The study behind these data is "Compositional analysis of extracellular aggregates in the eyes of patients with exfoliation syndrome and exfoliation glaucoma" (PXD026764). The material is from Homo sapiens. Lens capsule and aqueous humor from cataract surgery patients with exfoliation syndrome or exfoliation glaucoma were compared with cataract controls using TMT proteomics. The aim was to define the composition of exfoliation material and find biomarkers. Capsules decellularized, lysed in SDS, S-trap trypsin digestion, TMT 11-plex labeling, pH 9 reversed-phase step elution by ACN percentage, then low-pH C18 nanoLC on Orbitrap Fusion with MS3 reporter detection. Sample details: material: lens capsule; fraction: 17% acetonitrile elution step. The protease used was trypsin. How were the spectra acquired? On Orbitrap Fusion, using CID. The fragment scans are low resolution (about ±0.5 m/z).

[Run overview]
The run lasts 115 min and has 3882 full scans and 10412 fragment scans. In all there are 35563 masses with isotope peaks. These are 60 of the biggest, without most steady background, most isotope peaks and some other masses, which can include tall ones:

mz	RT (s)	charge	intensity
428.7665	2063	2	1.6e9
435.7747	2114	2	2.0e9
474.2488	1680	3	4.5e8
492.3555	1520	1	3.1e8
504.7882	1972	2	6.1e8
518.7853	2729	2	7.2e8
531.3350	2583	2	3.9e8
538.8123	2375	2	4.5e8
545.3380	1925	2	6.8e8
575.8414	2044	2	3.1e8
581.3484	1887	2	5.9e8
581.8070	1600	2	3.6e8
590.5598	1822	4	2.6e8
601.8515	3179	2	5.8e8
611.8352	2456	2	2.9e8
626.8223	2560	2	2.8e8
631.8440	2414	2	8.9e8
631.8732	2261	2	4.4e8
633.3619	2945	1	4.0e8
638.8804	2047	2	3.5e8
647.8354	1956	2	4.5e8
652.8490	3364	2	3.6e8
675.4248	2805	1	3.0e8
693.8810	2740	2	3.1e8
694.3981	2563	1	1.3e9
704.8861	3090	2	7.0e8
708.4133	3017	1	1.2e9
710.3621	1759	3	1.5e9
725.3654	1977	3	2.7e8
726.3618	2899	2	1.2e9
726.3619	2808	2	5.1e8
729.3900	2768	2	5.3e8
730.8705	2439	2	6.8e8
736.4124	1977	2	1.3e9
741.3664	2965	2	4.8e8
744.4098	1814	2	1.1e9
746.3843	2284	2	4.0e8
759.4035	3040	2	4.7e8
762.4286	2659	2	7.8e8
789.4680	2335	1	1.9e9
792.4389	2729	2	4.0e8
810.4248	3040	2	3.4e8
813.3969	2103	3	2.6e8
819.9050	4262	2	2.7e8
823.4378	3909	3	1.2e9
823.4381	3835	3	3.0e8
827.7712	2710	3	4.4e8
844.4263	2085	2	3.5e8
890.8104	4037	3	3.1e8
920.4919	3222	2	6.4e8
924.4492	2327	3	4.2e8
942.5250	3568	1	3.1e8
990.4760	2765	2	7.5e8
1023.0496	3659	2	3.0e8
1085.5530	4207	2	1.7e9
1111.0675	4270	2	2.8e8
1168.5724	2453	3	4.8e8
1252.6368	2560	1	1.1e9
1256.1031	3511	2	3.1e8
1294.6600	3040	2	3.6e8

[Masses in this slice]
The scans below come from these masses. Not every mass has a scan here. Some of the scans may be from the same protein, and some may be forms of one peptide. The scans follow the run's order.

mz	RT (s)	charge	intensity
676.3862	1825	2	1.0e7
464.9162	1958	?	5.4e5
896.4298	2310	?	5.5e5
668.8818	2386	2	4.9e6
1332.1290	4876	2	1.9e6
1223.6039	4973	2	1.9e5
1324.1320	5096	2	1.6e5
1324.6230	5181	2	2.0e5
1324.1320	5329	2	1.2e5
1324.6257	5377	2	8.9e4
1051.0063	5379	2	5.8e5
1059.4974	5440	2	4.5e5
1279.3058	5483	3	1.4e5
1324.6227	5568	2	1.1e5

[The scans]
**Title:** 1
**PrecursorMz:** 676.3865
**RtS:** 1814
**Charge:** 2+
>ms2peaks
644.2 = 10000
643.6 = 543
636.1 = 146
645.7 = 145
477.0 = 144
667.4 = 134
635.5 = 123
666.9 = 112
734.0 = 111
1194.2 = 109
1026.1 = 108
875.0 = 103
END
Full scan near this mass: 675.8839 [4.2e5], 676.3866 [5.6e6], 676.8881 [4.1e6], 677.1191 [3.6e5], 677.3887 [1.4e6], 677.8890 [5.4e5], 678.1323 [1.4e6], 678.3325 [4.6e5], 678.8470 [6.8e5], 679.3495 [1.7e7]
Fragment matches: nothing assigned
Putative peptide: [TMT6plex]-QM[Oxidation]IQETK[TMT6plex] [90%]

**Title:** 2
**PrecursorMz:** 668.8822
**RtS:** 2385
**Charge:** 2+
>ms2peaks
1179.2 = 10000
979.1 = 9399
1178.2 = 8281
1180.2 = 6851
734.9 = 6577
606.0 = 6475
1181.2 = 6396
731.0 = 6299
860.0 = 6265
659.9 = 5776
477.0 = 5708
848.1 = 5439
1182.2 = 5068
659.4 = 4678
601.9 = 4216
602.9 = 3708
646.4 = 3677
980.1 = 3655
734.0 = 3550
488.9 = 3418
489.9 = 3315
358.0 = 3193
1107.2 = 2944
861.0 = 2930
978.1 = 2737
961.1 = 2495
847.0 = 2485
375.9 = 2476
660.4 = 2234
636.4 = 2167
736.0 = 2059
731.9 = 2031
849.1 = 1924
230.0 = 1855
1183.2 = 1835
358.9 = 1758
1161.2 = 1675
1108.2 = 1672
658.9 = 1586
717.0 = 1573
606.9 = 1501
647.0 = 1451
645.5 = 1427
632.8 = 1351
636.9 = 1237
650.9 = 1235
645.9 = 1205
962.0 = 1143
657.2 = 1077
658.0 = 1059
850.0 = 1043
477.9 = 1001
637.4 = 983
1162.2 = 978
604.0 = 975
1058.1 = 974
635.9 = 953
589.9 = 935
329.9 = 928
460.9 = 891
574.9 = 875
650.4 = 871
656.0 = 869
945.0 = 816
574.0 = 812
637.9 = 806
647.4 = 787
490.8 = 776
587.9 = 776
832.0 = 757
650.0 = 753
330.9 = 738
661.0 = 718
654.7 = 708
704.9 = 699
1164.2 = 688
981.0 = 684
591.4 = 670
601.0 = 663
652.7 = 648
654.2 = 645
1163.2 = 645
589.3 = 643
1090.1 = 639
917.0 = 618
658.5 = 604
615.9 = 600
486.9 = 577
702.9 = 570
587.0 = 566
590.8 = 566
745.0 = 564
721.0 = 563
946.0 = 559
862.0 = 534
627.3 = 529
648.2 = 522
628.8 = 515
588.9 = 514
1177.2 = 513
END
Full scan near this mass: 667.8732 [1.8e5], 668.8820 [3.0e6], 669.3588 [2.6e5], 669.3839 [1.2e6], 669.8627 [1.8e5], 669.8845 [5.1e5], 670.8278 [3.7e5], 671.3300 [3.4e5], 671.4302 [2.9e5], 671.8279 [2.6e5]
Fragment matches: 375.9 = y1 +K[TMT6plex], 477.0 = y2 +T, 606.0 = y3 +E, 734.9 = y4 +Q[Deamidated], 848.1 = y5 +I, 979.1 = y6 +M, 488.9 = b2 +[TMT6plex]-QM, 601.9 = b3 +I, 731.0 = b4 +Q[Deamidated], 860.0 = b5 +E, 961.1 = b6 +T, 587.9 = y3-H2O, 717.0 = y4-H2O, 329.9 = a1, 460.9 = a2, 574.0 = a3, 358.0 = b1 or y1-H2O, 659.4 = parent-H2O++, 477.9 = y2 13C, 606.9 = y3 13C, 731.9 = b4 13C, 736.0 = y4 13C, 849.1 = y5 13C, 861.0 = b5 13C, 962.0 = b6 13C, 980.1 = y6 13C
Putative peptide: [TMT6plex]-QMIQ[Deamidated]ETK[TMT6plex] [60%] or [TMT6plex]-Q[Deamidated]MIQETK[TMT6plex] [35%]

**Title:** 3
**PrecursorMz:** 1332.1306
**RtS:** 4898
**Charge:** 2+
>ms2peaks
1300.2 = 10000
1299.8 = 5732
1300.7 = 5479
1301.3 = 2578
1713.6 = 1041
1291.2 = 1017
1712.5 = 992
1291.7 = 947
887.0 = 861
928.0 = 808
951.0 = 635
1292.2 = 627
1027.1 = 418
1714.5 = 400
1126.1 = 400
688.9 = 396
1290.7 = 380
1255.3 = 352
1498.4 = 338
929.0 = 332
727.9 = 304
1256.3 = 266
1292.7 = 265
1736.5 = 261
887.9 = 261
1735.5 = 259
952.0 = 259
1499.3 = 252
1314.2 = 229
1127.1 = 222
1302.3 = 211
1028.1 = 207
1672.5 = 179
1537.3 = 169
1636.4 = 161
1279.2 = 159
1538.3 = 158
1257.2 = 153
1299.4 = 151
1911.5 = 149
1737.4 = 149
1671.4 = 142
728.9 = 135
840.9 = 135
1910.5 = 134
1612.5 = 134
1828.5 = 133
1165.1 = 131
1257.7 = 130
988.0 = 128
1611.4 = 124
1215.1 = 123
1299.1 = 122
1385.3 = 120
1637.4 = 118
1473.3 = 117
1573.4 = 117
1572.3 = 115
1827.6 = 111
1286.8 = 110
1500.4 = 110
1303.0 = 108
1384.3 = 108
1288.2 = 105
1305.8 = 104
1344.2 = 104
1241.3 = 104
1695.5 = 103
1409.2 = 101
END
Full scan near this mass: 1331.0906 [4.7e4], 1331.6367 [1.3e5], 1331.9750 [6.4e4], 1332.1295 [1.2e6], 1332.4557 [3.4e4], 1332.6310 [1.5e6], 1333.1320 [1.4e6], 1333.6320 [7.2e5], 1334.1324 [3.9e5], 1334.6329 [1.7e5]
Fragment matches: 727.9 = y5, 928.0 = y7 +SL, 1027.1 = y8 +V, 1126.1 = y9 +V, 1255.3 = y10 +E, 1498.4 = y12 +NE, 1712.5 = y14 +TL, 688.9 = b4, 951.0 = b6 +M[Oxidation]D, 1735.5 = b13, 728.9 = y5 13C, 929.0 = y7 13C, 952.0 = b6 13C, 1028.1 = y8 13C, 1127.1 = y9 13C, 1256.3 = y10 13C, 1499.3 = y12 13C, 1713.6 = y14 13C, 1736.5 = b13 13C
Putative peptide: [TMT6plex]-GC[Carbamidomethyl]IEM[Oxidation]DTLNEEVVSLYNFER [90%]

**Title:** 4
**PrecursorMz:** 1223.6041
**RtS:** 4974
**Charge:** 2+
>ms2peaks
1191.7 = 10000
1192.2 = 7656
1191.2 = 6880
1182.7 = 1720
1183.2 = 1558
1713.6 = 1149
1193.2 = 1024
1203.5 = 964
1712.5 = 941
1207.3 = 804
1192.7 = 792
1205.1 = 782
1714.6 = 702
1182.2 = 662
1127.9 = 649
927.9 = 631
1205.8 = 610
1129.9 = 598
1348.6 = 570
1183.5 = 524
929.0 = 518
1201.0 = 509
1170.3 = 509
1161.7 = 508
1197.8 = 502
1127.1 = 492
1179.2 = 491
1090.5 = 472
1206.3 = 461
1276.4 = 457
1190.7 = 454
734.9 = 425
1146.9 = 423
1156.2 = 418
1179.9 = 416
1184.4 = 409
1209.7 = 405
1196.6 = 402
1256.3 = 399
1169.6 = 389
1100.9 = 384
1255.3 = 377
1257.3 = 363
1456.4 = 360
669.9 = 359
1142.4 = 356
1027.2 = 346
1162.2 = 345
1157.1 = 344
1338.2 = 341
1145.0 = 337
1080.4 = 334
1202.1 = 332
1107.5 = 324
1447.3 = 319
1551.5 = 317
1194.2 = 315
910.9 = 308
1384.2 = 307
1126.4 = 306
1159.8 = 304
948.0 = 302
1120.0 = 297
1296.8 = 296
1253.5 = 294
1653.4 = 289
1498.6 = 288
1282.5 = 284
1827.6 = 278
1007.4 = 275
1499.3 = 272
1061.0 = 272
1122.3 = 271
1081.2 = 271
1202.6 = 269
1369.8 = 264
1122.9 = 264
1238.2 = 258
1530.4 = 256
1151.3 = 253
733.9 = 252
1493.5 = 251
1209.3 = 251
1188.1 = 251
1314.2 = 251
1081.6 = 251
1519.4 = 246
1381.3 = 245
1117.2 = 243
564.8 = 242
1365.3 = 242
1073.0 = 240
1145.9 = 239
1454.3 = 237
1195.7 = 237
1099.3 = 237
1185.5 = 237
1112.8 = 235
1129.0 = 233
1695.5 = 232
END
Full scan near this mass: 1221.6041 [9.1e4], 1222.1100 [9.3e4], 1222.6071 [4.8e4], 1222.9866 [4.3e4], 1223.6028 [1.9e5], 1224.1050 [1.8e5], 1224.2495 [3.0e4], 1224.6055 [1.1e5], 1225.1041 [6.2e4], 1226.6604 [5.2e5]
Fragment matches: nothing assigned
Putative peptide: unassigned

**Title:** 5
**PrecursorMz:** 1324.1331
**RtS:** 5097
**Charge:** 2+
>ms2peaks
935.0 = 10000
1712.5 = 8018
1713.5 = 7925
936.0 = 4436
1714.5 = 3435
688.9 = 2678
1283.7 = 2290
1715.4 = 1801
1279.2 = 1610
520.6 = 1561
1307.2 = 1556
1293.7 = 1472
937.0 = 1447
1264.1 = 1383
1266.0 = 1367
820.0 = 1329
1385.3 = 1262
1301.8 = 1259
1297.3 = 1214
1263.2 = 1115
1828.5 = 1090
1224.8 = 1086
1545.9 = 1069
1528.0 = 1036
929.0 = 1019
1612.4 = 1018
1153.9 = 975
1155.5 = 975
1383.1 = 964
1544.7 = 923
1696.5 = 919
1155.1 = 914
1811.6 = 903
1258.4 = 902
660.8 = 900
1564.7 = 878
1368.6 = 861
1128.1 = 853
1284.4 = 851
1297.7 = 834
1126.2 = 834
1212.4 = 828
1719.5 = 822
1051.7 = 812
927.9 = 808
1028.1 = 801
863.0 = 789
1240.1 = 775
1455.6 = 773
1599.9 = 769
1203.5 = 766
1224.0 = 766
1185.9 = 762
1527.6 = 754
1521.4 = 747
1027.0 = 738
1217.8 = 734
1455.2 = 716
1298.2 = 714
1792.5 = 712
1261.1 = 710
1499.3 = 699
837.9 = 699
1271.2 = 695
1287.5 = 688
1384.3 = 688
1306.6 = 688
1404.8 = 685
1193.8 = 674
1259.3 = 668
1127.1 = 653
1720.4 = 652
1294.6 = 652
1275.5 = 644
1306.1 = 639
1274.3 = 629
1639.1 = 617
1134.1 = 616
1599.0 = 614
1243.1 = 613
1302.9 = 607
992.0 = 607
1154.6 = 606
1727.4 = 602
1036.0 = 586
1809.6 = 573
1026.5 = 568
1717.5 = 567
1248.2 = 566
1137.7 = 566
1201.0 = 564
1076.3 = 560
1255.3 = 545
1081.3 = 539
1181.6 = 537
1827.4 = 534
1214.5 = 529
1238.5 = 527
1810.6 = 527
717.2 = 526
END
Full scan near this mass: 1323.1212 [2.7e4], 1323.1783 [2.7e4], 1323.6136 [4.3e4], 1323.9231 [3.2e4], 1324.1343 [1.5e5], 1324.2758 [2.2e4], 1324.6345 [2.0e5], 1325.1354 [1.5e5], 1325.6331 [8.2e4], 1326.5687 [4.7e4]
Against scan 3, the neutral mass is about 15.99 Da lighter. The peaks in common include that scan's b4, y9, y10 and y14. Shifted by that mass: scan 3's b6 to 935.0, b13 to 1719.5.
Fragment matches: 1126.2 = y9, 1255.3 = y10 +E, 1712.5 = y14, 1827.4 = y15 +D, 688.9 = b4, 820.0 = b5 +M, 935.0 = b6 +D, 1036.0 = b7 +T, 1263.2 = b9 +LN, 1521.4 = b11 +EE, 1719.5 = b13 +VV, 1809.6 = y15-H2O, 936.0 = b6 13C, 1127.1 = y9 13C, 1713.5 = y14 13C, 1720.4 = b13 13C
Putative peptide: [TMT6plex]-GC[Carbamidomethyl]IEMDTLNEEVVSLYNFER [90%]

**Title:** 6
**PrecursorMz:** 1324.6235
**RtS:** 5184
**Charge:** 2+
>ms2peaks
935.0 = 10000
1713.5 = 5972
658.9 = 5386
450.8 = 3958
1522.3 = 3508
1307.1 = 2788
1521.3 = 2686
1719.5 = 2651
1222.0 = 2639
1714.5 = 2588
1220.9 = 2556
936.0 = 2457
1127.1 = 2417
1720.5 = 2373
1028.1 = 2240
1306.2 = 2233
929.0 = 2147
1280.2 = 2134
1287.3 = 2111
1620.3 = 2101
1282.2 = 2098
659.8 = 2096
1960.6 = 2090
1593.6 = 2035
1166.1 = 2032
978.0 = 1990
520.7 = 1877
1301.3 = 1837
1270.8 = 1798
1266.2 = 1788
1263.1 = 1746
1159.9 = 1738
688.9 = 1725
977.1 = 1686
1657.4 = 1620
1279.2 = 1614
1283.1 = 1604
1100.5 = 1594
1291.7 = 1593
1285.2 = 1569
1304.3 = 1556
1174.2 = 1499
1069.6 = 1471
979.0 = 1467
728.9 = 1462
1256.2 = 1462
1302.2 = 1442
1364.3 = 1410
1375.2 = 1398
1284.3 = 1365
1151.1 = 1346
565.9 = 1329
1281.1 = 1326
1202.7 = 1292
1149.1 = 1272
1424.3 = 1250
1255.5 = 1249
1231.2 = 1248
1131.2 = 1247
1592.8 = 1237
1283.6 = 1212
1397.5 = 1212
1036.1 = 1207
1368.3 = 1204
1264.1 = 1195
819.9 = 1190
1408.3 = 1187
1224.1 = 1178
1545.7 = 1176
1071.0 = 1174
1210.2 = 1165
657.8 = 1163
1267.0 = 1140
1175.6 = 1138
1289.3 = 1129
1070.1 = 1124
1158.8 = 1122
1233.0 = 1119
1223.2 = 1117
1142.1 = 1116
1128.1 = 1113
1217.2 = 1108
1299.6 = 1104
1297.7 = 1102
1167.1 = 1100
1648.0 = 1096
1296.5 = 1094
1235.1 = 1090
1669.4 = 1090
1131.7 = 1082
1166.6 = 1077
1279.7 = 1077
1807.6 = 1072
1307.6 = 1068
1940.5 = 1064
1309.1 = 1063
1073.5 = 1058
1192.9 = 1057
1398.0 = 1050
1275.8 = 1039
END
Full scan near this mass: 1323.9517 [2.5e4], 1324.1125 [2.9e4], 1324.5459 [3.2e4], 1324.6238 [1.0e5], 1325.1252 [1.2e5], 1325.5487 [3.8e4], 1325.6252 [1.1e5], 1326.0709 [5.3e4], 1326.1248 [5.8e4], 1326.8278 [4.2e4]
Compared with scan 5, this peptide measures about 0.98 Da heavier. The peaks in common include scan 5's b4, b5, b6, b7, b11 and b13.
Fragment matches: 450.8 = y3 +FER, 565.9 = y4 +N[Deamidated], 728.9 = y5 +Y, 929.0 = y7 +SL, 1028.1 = y8 +V, 1127.1 = y9 +V, 1256.2 = y10 +E, 1713.5 = y14, 688.9 = b4, 819.9 = b5 +M, 935.0 = b6 +D, 1036.1 = b7 +T, 1149.1 = b8 +L, 1521.3 = b11 +NEE, 1620.3 = b12 +V, 1719.5 = b13 +V, 1368.3 = y11-NH3, 1131.2 = b8-H2O, 1375.2 = b10-NH3, 936.0 = b6 13C, 1128.1 = y9 13C, 1714.5 = y14 13C, 1720.5 = b13 13C
Putative peptide: [TMT6plex]-GC[Carbamidomethyl]IEMDTLNEEVVSLYN[Deamidated]FER [90%]

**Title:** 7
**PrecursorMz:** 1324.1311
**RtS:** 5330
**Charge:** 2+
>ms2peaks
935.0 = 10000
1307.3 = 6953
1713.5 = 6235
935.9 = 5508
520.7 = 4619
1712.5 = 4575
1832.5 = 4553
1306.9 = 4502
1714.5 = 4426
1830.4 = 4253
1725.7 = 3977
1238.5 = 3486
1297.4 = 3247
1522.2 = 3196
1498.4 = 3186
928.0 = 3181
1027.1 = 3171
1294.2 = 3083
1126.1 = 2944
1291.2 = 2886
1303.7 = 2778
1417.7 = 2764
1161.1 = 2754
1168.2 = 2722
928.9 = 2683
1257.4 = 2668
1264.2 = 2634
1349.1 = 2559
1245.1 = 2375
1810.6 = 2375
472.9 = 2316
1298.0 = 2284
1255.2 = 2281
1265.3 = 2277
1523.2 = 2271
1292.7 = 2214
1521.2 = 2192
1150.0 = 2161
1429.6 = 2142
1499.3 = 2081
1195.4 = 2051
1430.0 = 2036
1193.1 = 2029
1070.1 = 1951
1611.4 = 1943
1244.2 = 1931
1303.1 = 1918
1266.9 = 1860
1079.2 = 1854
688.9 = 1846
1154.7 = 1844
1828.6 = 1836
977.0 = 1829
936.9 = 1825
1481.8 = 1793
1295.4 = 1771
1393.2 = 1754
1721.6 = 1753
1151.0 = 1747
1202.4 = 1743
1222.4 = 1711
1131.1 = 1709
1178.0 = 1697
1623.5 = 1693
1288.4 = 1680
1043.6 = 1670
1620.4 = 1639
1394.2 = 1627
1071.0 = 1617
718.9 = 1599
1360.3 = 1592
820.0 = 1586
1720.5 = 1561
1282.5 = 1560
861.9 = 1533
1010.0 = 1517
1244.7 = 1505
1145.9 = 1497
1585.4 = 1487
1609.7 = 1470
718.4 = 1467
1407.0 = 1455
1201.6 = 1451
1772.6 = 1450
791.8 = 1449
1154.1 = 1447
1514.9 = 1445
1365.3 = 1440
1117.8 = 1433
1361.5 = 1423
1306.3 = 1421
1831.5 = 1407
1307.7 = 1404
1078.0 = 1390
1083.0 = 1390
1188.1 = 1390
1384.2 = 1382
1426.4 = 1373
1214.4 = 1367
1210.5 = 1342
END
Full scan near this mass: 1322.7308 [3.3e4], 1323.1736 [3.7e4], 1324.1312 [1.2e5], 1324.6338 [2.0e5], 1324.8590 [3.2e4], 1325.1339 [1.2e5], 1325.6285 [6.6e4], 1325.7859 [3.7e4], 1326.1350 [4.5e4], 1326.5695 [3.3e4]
The same precursor as scan 5, but 4 min later. The peaks in common include that scan's b4, b5, b6, y9, y10 and y14.
Fragment matches: 928.0 = y7, 1027.1 = y8 +V, 1126.1 = y9 +V, 1255.2 = y10 +E, 1384.2 = y11 +E, 1498.4 = y12 +N, 1611.4 = y13 +L, 1712.5 = y14 +T, 688.9 = b4, 820.0 = b5 +M, 935.0 = b6 +D, 1620.4 = b12, 1131.1 = b8-H2O, 935.9 = b6 13C, 1499.3 = y12 13C
Putative peptide: [TMT6plex]-GC[Carbamidomethyl]IEMDTLNEEVVSLYNFER [98%]

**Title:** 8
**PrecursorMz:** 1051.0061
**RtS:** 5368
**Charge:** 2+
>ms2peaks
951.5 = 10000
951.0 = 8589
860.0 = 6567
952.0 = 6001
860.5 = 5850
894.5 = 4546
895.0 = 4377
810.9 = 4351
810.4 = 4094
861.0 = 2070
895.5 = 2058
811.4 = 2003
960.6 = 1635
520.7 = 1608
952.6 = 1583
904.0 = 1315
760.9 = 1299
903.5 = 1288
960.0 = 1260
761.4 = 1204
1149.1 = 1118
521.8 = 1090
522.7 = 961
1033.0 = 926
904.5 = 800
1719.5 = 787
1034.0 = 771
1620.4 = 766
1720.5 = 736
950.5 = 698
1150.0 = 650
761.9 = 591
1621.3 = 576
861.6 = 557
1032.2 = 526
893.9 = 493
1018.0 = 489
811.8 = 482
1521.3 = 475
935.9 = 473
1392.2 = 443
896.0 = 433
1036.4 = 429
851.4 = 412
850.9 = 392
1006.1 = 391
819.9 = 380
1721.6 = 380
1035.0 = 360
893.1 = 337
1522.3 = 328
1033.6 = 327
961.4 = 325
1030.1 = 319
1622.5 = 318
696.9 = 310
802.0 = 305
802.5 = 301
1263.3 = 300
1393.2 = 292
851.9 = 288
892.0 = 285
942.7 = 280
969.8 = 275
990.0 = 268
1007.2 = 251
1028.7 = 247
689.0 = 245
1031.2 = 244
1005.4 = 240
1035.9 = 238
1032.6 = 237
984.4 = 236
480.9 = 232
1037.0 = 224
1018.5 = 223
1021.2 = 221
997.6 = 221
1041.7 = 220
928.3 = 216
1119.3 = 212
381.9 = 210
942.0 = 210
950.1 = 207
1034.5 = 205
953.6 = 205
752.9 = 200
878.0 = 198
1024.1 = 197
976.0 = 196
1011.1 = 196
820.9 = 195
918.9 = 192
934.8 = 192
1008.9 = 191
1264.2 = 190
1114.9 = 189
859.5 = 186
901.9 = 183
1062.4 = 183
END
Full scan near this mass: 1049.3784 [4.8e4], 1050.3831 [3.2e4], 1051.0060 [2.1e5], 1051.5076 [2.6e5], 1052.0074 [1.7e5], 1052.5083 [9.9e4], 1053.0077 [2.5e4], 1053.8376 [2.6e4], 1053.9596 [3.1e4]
Relative to scan 7, the neutral mass is about 546.25 Da lighter. The peaks in common include scan 7's b4 and b12. Moved by the same mass: scan 7's y7 to 381.9 (y3 here), y8 to 480.9 (y4 here).
Fragment matches: 381.9 = y3 +SLY, 480.9 = y4 +V, 689.0 = b4, 1149.1 = b8, 1392.2 = b10 +NE, 1521.3 = b11 +E, 1620.4 = b12 +V, 1719.5 = b13 +V, 802.0 = b5-H2O, 1041.7 = parent-H2O++, 1150.0 = b8 13C, 1393.2 = b10 13C, 1522.3 = b11 13C, 1621.3 = b12 13C, 1720.5 = b13 13C
Putative peptide: [TMT6plex]-GC[Carbamidomethyl]IEMDTLNEEVVSLY [90%]

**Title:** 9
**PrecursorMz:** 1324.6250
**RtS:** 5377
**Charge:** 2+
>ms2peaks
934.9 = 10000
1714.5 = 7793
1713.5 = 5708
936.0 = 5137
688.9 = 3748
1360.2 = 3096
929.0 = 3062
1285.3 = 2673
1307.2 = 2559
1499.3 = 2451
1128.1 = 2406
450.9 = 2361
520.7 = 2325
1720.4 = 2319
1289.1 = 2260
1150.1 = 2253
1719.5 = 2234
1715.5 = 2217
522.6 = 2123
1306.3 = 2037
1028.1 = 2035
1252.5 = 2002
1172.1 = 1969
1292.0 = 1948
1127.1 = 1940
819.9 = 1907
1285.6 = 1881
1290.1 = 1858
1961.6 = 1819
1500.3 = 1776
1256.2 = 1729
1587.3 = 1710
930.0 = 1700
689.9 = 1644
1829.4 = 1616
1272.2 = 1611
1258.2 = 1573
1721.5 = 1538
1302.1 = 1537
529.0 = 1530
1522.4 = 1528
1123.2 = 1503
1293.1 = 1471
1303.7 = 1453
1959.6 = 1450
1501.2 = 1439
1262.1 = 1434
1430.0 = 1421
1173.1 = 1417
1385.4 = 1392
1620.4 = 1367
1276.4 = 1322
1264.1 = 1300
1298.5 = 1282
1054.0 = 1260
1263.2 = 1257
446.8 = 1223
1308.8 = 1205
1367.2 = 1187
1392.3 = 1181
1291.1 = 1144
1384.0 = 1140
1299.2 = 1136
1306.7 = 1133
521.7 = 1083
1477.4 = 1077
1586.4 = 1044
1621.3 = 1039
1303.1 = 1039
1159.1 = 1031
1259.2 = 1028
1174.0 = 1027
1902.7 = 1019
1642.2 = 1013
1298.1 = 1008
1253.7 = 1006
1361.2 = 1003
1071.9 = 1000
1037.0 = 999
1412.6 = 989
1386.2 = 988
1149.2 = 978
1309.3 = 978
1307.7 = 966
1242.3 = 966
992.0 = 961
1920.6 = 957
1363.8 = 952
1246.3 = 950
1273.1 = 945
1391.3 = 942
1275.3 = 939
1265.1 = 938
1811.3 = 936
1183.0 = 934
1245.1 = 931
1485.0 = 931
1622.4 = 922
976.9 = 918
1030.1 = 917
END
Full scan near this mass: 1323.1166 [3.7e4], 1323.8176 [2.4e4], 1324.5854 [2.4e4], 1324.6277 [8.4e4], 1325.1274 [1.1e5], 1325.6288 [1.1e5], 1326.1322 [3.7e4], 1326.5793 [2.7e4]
Same precursor as scan 6, but 3 min later. Shared peaks include that scan's b12, b13, y3, y7, y8, y9, y10 and y14.
Fragment matches: 450.9 = y3 +FER, 929.0 = y7, 1028.1 = y8 +V, 1127.1 = y9 +V, 1256.2 = y10 +E, 1385.4 = y11 +E, 1499.3 = y12 +N, 1713.5 = y14 +TL, 1959.6 = y16 +MD, 446.8 = b2 +[TMT6plex]-GC[Carbamidomethyl], 688.9 = b4 +IE, 819.9 = b5 +M, 934.9 = b6 +D, 1149.2 = b8 +TL, 1263.2 = b9 +N, 1392.3 = b10 +E, 1620.4 = b12 +EV, 1719.5 = b13 +V, 689.9 = b4 13C, 930.0 = y7 13C, 936.0 = b6 13C, 1386.2 = y11 13C, 1500.3 = y12 13C, 1621.3 = b12 13C, 1720.4 = b13 13C
Putative peptide: [TMT6plex]-GC[Carbamidomethyl]IEMDTLNEEVVSLYN[Deamidated]FER [80%]

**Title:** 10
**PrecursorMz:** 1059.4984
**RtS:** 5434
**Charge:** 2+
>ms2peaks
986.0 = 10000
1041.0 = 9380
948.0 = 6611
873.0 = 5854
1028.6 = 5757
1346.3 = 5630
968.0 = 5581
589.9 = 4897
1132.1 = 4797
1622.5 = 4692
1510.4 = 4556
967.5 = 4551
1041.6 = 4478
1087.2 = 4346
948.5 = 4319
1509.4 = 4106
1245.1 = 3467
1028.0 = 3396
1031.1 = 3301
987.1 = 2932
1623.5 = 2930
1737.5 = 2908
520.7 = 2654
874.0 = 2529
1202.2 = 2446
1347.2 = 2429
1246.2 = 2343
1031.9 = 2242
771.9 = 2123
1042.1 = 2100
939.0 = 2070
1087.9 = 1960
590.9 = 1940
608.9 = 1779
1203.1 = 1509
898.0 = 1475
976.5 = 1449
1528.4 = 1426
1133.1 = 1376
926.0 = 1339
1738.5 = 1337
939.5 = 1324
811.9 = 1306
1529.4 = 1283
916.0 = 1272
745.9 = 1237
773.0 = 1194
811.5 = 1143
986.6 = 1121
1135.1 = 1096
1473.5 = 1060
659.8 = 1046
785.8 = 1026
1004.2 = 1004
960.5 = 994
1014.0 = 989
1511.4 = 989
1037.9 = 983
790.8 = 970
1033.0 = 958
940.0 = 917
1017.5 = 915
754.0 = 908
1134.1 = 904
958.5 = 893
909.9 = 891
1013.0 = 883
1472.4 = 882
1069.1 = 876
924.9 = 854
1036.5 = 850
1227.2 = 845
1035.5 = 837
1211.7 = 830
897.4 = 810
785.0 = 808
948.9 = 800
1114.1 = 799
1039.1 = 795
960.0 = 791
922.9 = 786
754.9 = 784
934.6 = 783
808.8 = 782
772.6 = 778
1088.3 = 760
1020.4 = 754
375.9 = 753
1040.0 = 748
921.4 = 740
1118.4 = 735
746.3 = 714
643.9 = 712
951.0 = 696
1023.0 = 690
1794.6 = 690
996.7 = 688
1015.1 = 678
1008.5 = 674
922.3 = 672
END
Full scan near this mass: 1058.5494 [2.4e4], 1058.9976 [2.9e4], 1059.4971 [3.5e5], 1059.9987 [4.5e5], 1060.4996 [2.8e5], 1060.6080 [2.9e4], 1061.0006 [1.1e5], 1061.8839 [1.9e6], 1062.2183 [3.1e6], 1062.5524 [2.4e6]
Fragment matches: 608.9 = y6, 771.9 = y7 +Y, 916.0 = y9 +GS, 1031.1 = y10 +D, 1132.1 = y11 +T, 1245.1 = y12 +L, 1528.4 = y14 +PW, 589.9 = b4, 873.0 = b6 +PW, 1087.2 = b8 +LT, 1202.2 = b9 +D, 1346.3 = b11 +GS, 1509.4 = b12 +Y, 1622.5 = b13 +L, 1737.5 = b14 +D, 1794.6 = b15 +G, 754.0 = y7-H2O, 1114.1 = y11-H2O, 1227.2 = y12-H2O, 1069.1 = b8-H2O, 590.9 = b4 13C, 874.0 = b6 13C, 1031.9 = y10 13C, 1133.1 = y11 13C, 1203.1 = b9 13C, 1246.2 = y12 13C, 1347.2 = b11 13C, 1529.4 = y14 13C, 1623.5 = b13 13C, 1738.5 = b14 13C
Putative peptide: [TMT6plex]-STGDPWLTDGSYLDGTGF [99%]

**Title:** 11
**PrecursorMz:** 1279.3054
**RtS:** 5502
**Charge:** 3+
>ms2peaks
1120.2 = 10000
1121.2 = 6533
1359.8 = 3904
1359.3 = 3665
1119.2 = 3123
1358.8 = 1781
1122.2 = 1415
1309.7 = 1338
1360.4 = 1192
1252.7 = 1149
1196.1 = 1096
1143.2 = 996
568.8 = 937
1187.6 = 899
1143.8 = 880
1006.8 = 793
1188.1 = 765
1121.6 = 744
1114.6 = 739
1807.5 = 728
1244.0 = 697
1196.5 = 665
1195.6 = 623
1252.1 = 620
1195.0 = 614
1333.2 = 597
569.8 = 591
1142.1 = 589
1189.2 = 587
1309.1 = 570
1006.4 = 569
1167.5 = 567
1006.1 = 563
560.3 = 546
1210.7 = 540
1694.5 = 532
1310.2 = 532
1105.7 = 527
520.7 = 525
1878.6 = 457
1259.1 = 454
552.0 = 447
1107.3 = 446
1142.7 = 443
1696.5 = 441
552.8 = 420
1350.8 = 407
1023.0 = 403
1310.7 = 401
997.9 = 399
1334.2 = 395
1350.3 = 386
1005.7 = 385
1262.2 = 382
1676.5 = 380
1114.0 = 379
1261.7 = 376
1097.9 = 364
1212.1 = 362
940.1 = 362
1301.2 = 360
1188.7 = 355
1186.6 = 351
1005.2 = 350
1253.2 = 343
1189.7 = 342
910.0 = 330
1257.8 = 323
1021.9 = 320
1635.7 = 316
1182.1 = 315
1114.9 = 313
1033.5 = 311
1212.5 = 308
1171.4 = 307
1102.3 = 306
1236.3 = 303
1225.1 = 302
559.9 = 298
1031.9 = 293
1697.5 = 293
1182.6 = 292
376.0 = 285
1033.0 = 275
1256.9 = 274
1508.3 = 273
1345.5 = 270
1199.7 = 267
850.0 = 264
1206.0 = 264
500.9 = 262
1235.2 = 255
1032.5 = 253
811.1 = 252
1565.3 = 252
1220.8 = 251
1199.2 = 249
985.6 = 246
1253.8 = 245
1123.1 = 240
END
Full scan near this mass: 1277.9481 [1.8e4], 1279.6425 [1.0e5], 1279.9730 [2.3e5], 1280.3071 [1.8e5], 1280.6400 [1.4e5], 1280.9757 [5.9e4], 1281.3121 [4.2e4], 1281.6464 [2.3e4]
Fragment matches: 1119.2 = y10, 1196.1 = b19++, 1252.7 = b20++ +L, 1309.7 = b22++ +GG, 1359.3 = b23++ +V, 1257.8 = y12-H2O
Putative peptide: [TMT6plex]-ATVYSVEQDN[Deamidated]DLELADAYYLGGVPPDQLPPSLR [50%] or [TMT6plex]-ATVYSVEQ[Deamidated]DNDLELADAYYLGGVPPDQLPPSLR [15%]

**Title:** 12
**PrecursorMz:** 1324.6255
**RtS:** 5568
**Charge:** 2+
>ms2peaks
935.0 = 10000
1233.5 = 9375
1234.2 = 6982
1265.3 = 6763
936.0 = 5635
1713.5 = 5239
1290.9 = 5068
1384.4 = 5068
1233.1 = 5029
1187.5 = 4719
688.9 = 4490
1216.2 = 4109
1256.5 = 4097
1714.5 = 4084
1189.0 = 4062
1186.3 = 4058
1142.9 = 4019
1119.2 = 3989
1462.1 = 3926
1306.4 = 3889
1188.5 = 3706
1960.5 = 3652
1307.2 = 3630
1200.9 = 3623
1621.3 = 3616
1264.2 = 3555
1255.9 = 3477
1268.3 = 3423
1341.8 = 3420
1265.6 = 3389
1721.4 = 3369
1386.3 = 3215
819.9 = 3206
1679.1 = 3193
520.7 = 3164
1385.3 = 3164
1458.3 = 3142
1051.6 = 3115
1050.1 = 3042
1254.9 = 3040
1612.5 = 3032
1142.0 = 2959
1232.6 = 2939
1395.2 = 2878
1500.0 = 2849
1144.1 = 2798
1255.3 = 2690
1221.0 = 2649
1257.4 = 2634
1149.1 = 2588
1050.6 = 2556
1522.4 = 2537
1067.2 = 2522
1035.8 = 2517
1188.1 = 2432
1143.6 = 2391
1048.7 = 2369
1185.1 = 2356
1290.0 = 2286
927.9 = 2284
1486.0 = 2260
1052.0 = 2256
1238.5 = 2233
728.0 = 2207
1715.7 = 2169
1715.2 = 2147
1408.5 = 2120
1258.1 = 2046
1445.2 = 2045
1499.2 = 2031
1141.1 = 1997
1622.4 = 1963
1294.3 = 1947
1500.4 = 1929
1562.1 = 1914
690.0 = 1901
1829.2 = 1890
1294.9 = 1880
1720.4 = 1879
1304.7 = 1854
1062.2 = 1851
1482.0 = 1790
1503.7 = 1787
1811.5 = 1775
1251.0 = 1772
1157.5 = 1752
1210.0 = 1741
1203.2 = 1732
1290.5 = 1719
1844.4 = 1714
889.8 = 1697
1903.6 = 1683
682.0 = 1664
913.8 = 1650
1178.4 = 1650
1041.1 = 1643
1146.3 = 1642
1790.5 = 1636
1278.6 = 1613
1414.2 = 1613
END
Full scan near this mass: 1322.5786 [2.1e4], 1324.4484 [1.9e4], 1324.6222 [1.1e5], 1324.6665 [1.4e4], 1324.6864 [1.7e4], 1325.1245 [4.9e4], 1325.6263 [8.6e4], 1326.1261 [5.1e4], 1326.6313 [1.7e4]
Same precursor as scan 6, but 6 min later. A modification may sit on another residue here, which would move the fragments between the two sites. Recurring here: that scan's b4, b5, b6, b8 and y14.
Fragment matches: 728.0 = y5, 1255.3 = y10, 1384.4 = y11 +E, 1499.2 = y12 +N[Deamidated], 1612.5 = y13 +L, 1713.5 = y14 +T, 688.9 = b4, 819.9 = b5 +M, 935.0 = b6 +D, 1149.1 = b8 +TL, 1264.2 = b9 +N[Deamidated], 1522.4 = b11 +EE, 1621.3 = b12 +V, 1720.4 = b13 +V, 1811.5 = y15-NH3, 1790.5 = b14-NH3, 1903.6 = b15-NH3, 690.0 = b4 13C, 936.0 = b6 13C, 1385.3 = y11 13C, 1622.4 = b12 13C, 1714.5 = y14 13C
Putative peptide: [TMT6plex]-GC[Carbamidomethyl]IEMDTLN[Deamidated]EEVVSLYNFER [98%]

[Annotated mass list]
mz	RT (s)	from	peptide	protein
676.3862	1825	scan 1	[TMT6plex]-QM[Oxidation]IQETK[TMT6plex]	LAMA5
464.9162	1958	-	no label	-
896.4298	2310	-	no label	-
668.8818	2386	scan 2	[TMT6plex]-QMIQ[Deamidated]ETK[TMT6plex] (site uncertain)	LAMA5
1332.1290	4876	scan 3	[TMT6plex]-GC[Carbamidomethyl]IEM[Oxidation]DTLNEEVVSLYNFER	LAMA5
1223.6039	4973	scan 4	no label	-
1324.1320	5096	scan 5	[TMT6plex]-GC[Carbamidomethyl]IEMDTLNEEVVSLYNFER	LAMA5
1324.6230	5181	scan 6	[TMT6plex]-GC[Carbamidomethyl]IEMDTLNEEVVSLYN[Deamidated]FER	LAMA5
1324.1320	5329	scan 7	[TMT6plex]-GC[Carbamidomethyl]IEMDTLNEEVVSLYNFER	LAMA5
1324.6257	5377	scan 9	[TMT6plex]-GC[Carbamidomethyl]IEMDTLNEEVVSLYN[Deamidated]FER (uncertain)	LAMA5, if the peptide is right
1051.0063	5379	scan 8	[TMT6plex]-GC[Carbamidomethyl]IEMDTLNEEVVSLY	LAMA5
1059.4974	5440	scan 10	[TMT6plex]-STGDPWLTDGSYLDGTGF	LAMA5
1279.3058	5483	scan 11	[TMT6plex]-ATVYSVEQDN[Deamidated]DLELADAYYLGGVPPDQLPPSLR (only a guess)	LAMA5, if the peptide is right
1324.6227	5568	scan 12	[TMT6plex]-GC[Carbamidomethyl]IEMDTLN[Deamidated]EEVVSLYNFER	LAMA5

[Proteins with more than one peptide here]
- Scans 1, 2, 3, 5, 6, 7, 8, 10 and 12: 4 peptides of Laminin subunit alpha-5 (LAMA5, O15230). These scans cover residues 2849-2855, 2898-2917 and 2934-2951 of its 3695 residues. Scans 9 and 11 may belong here too.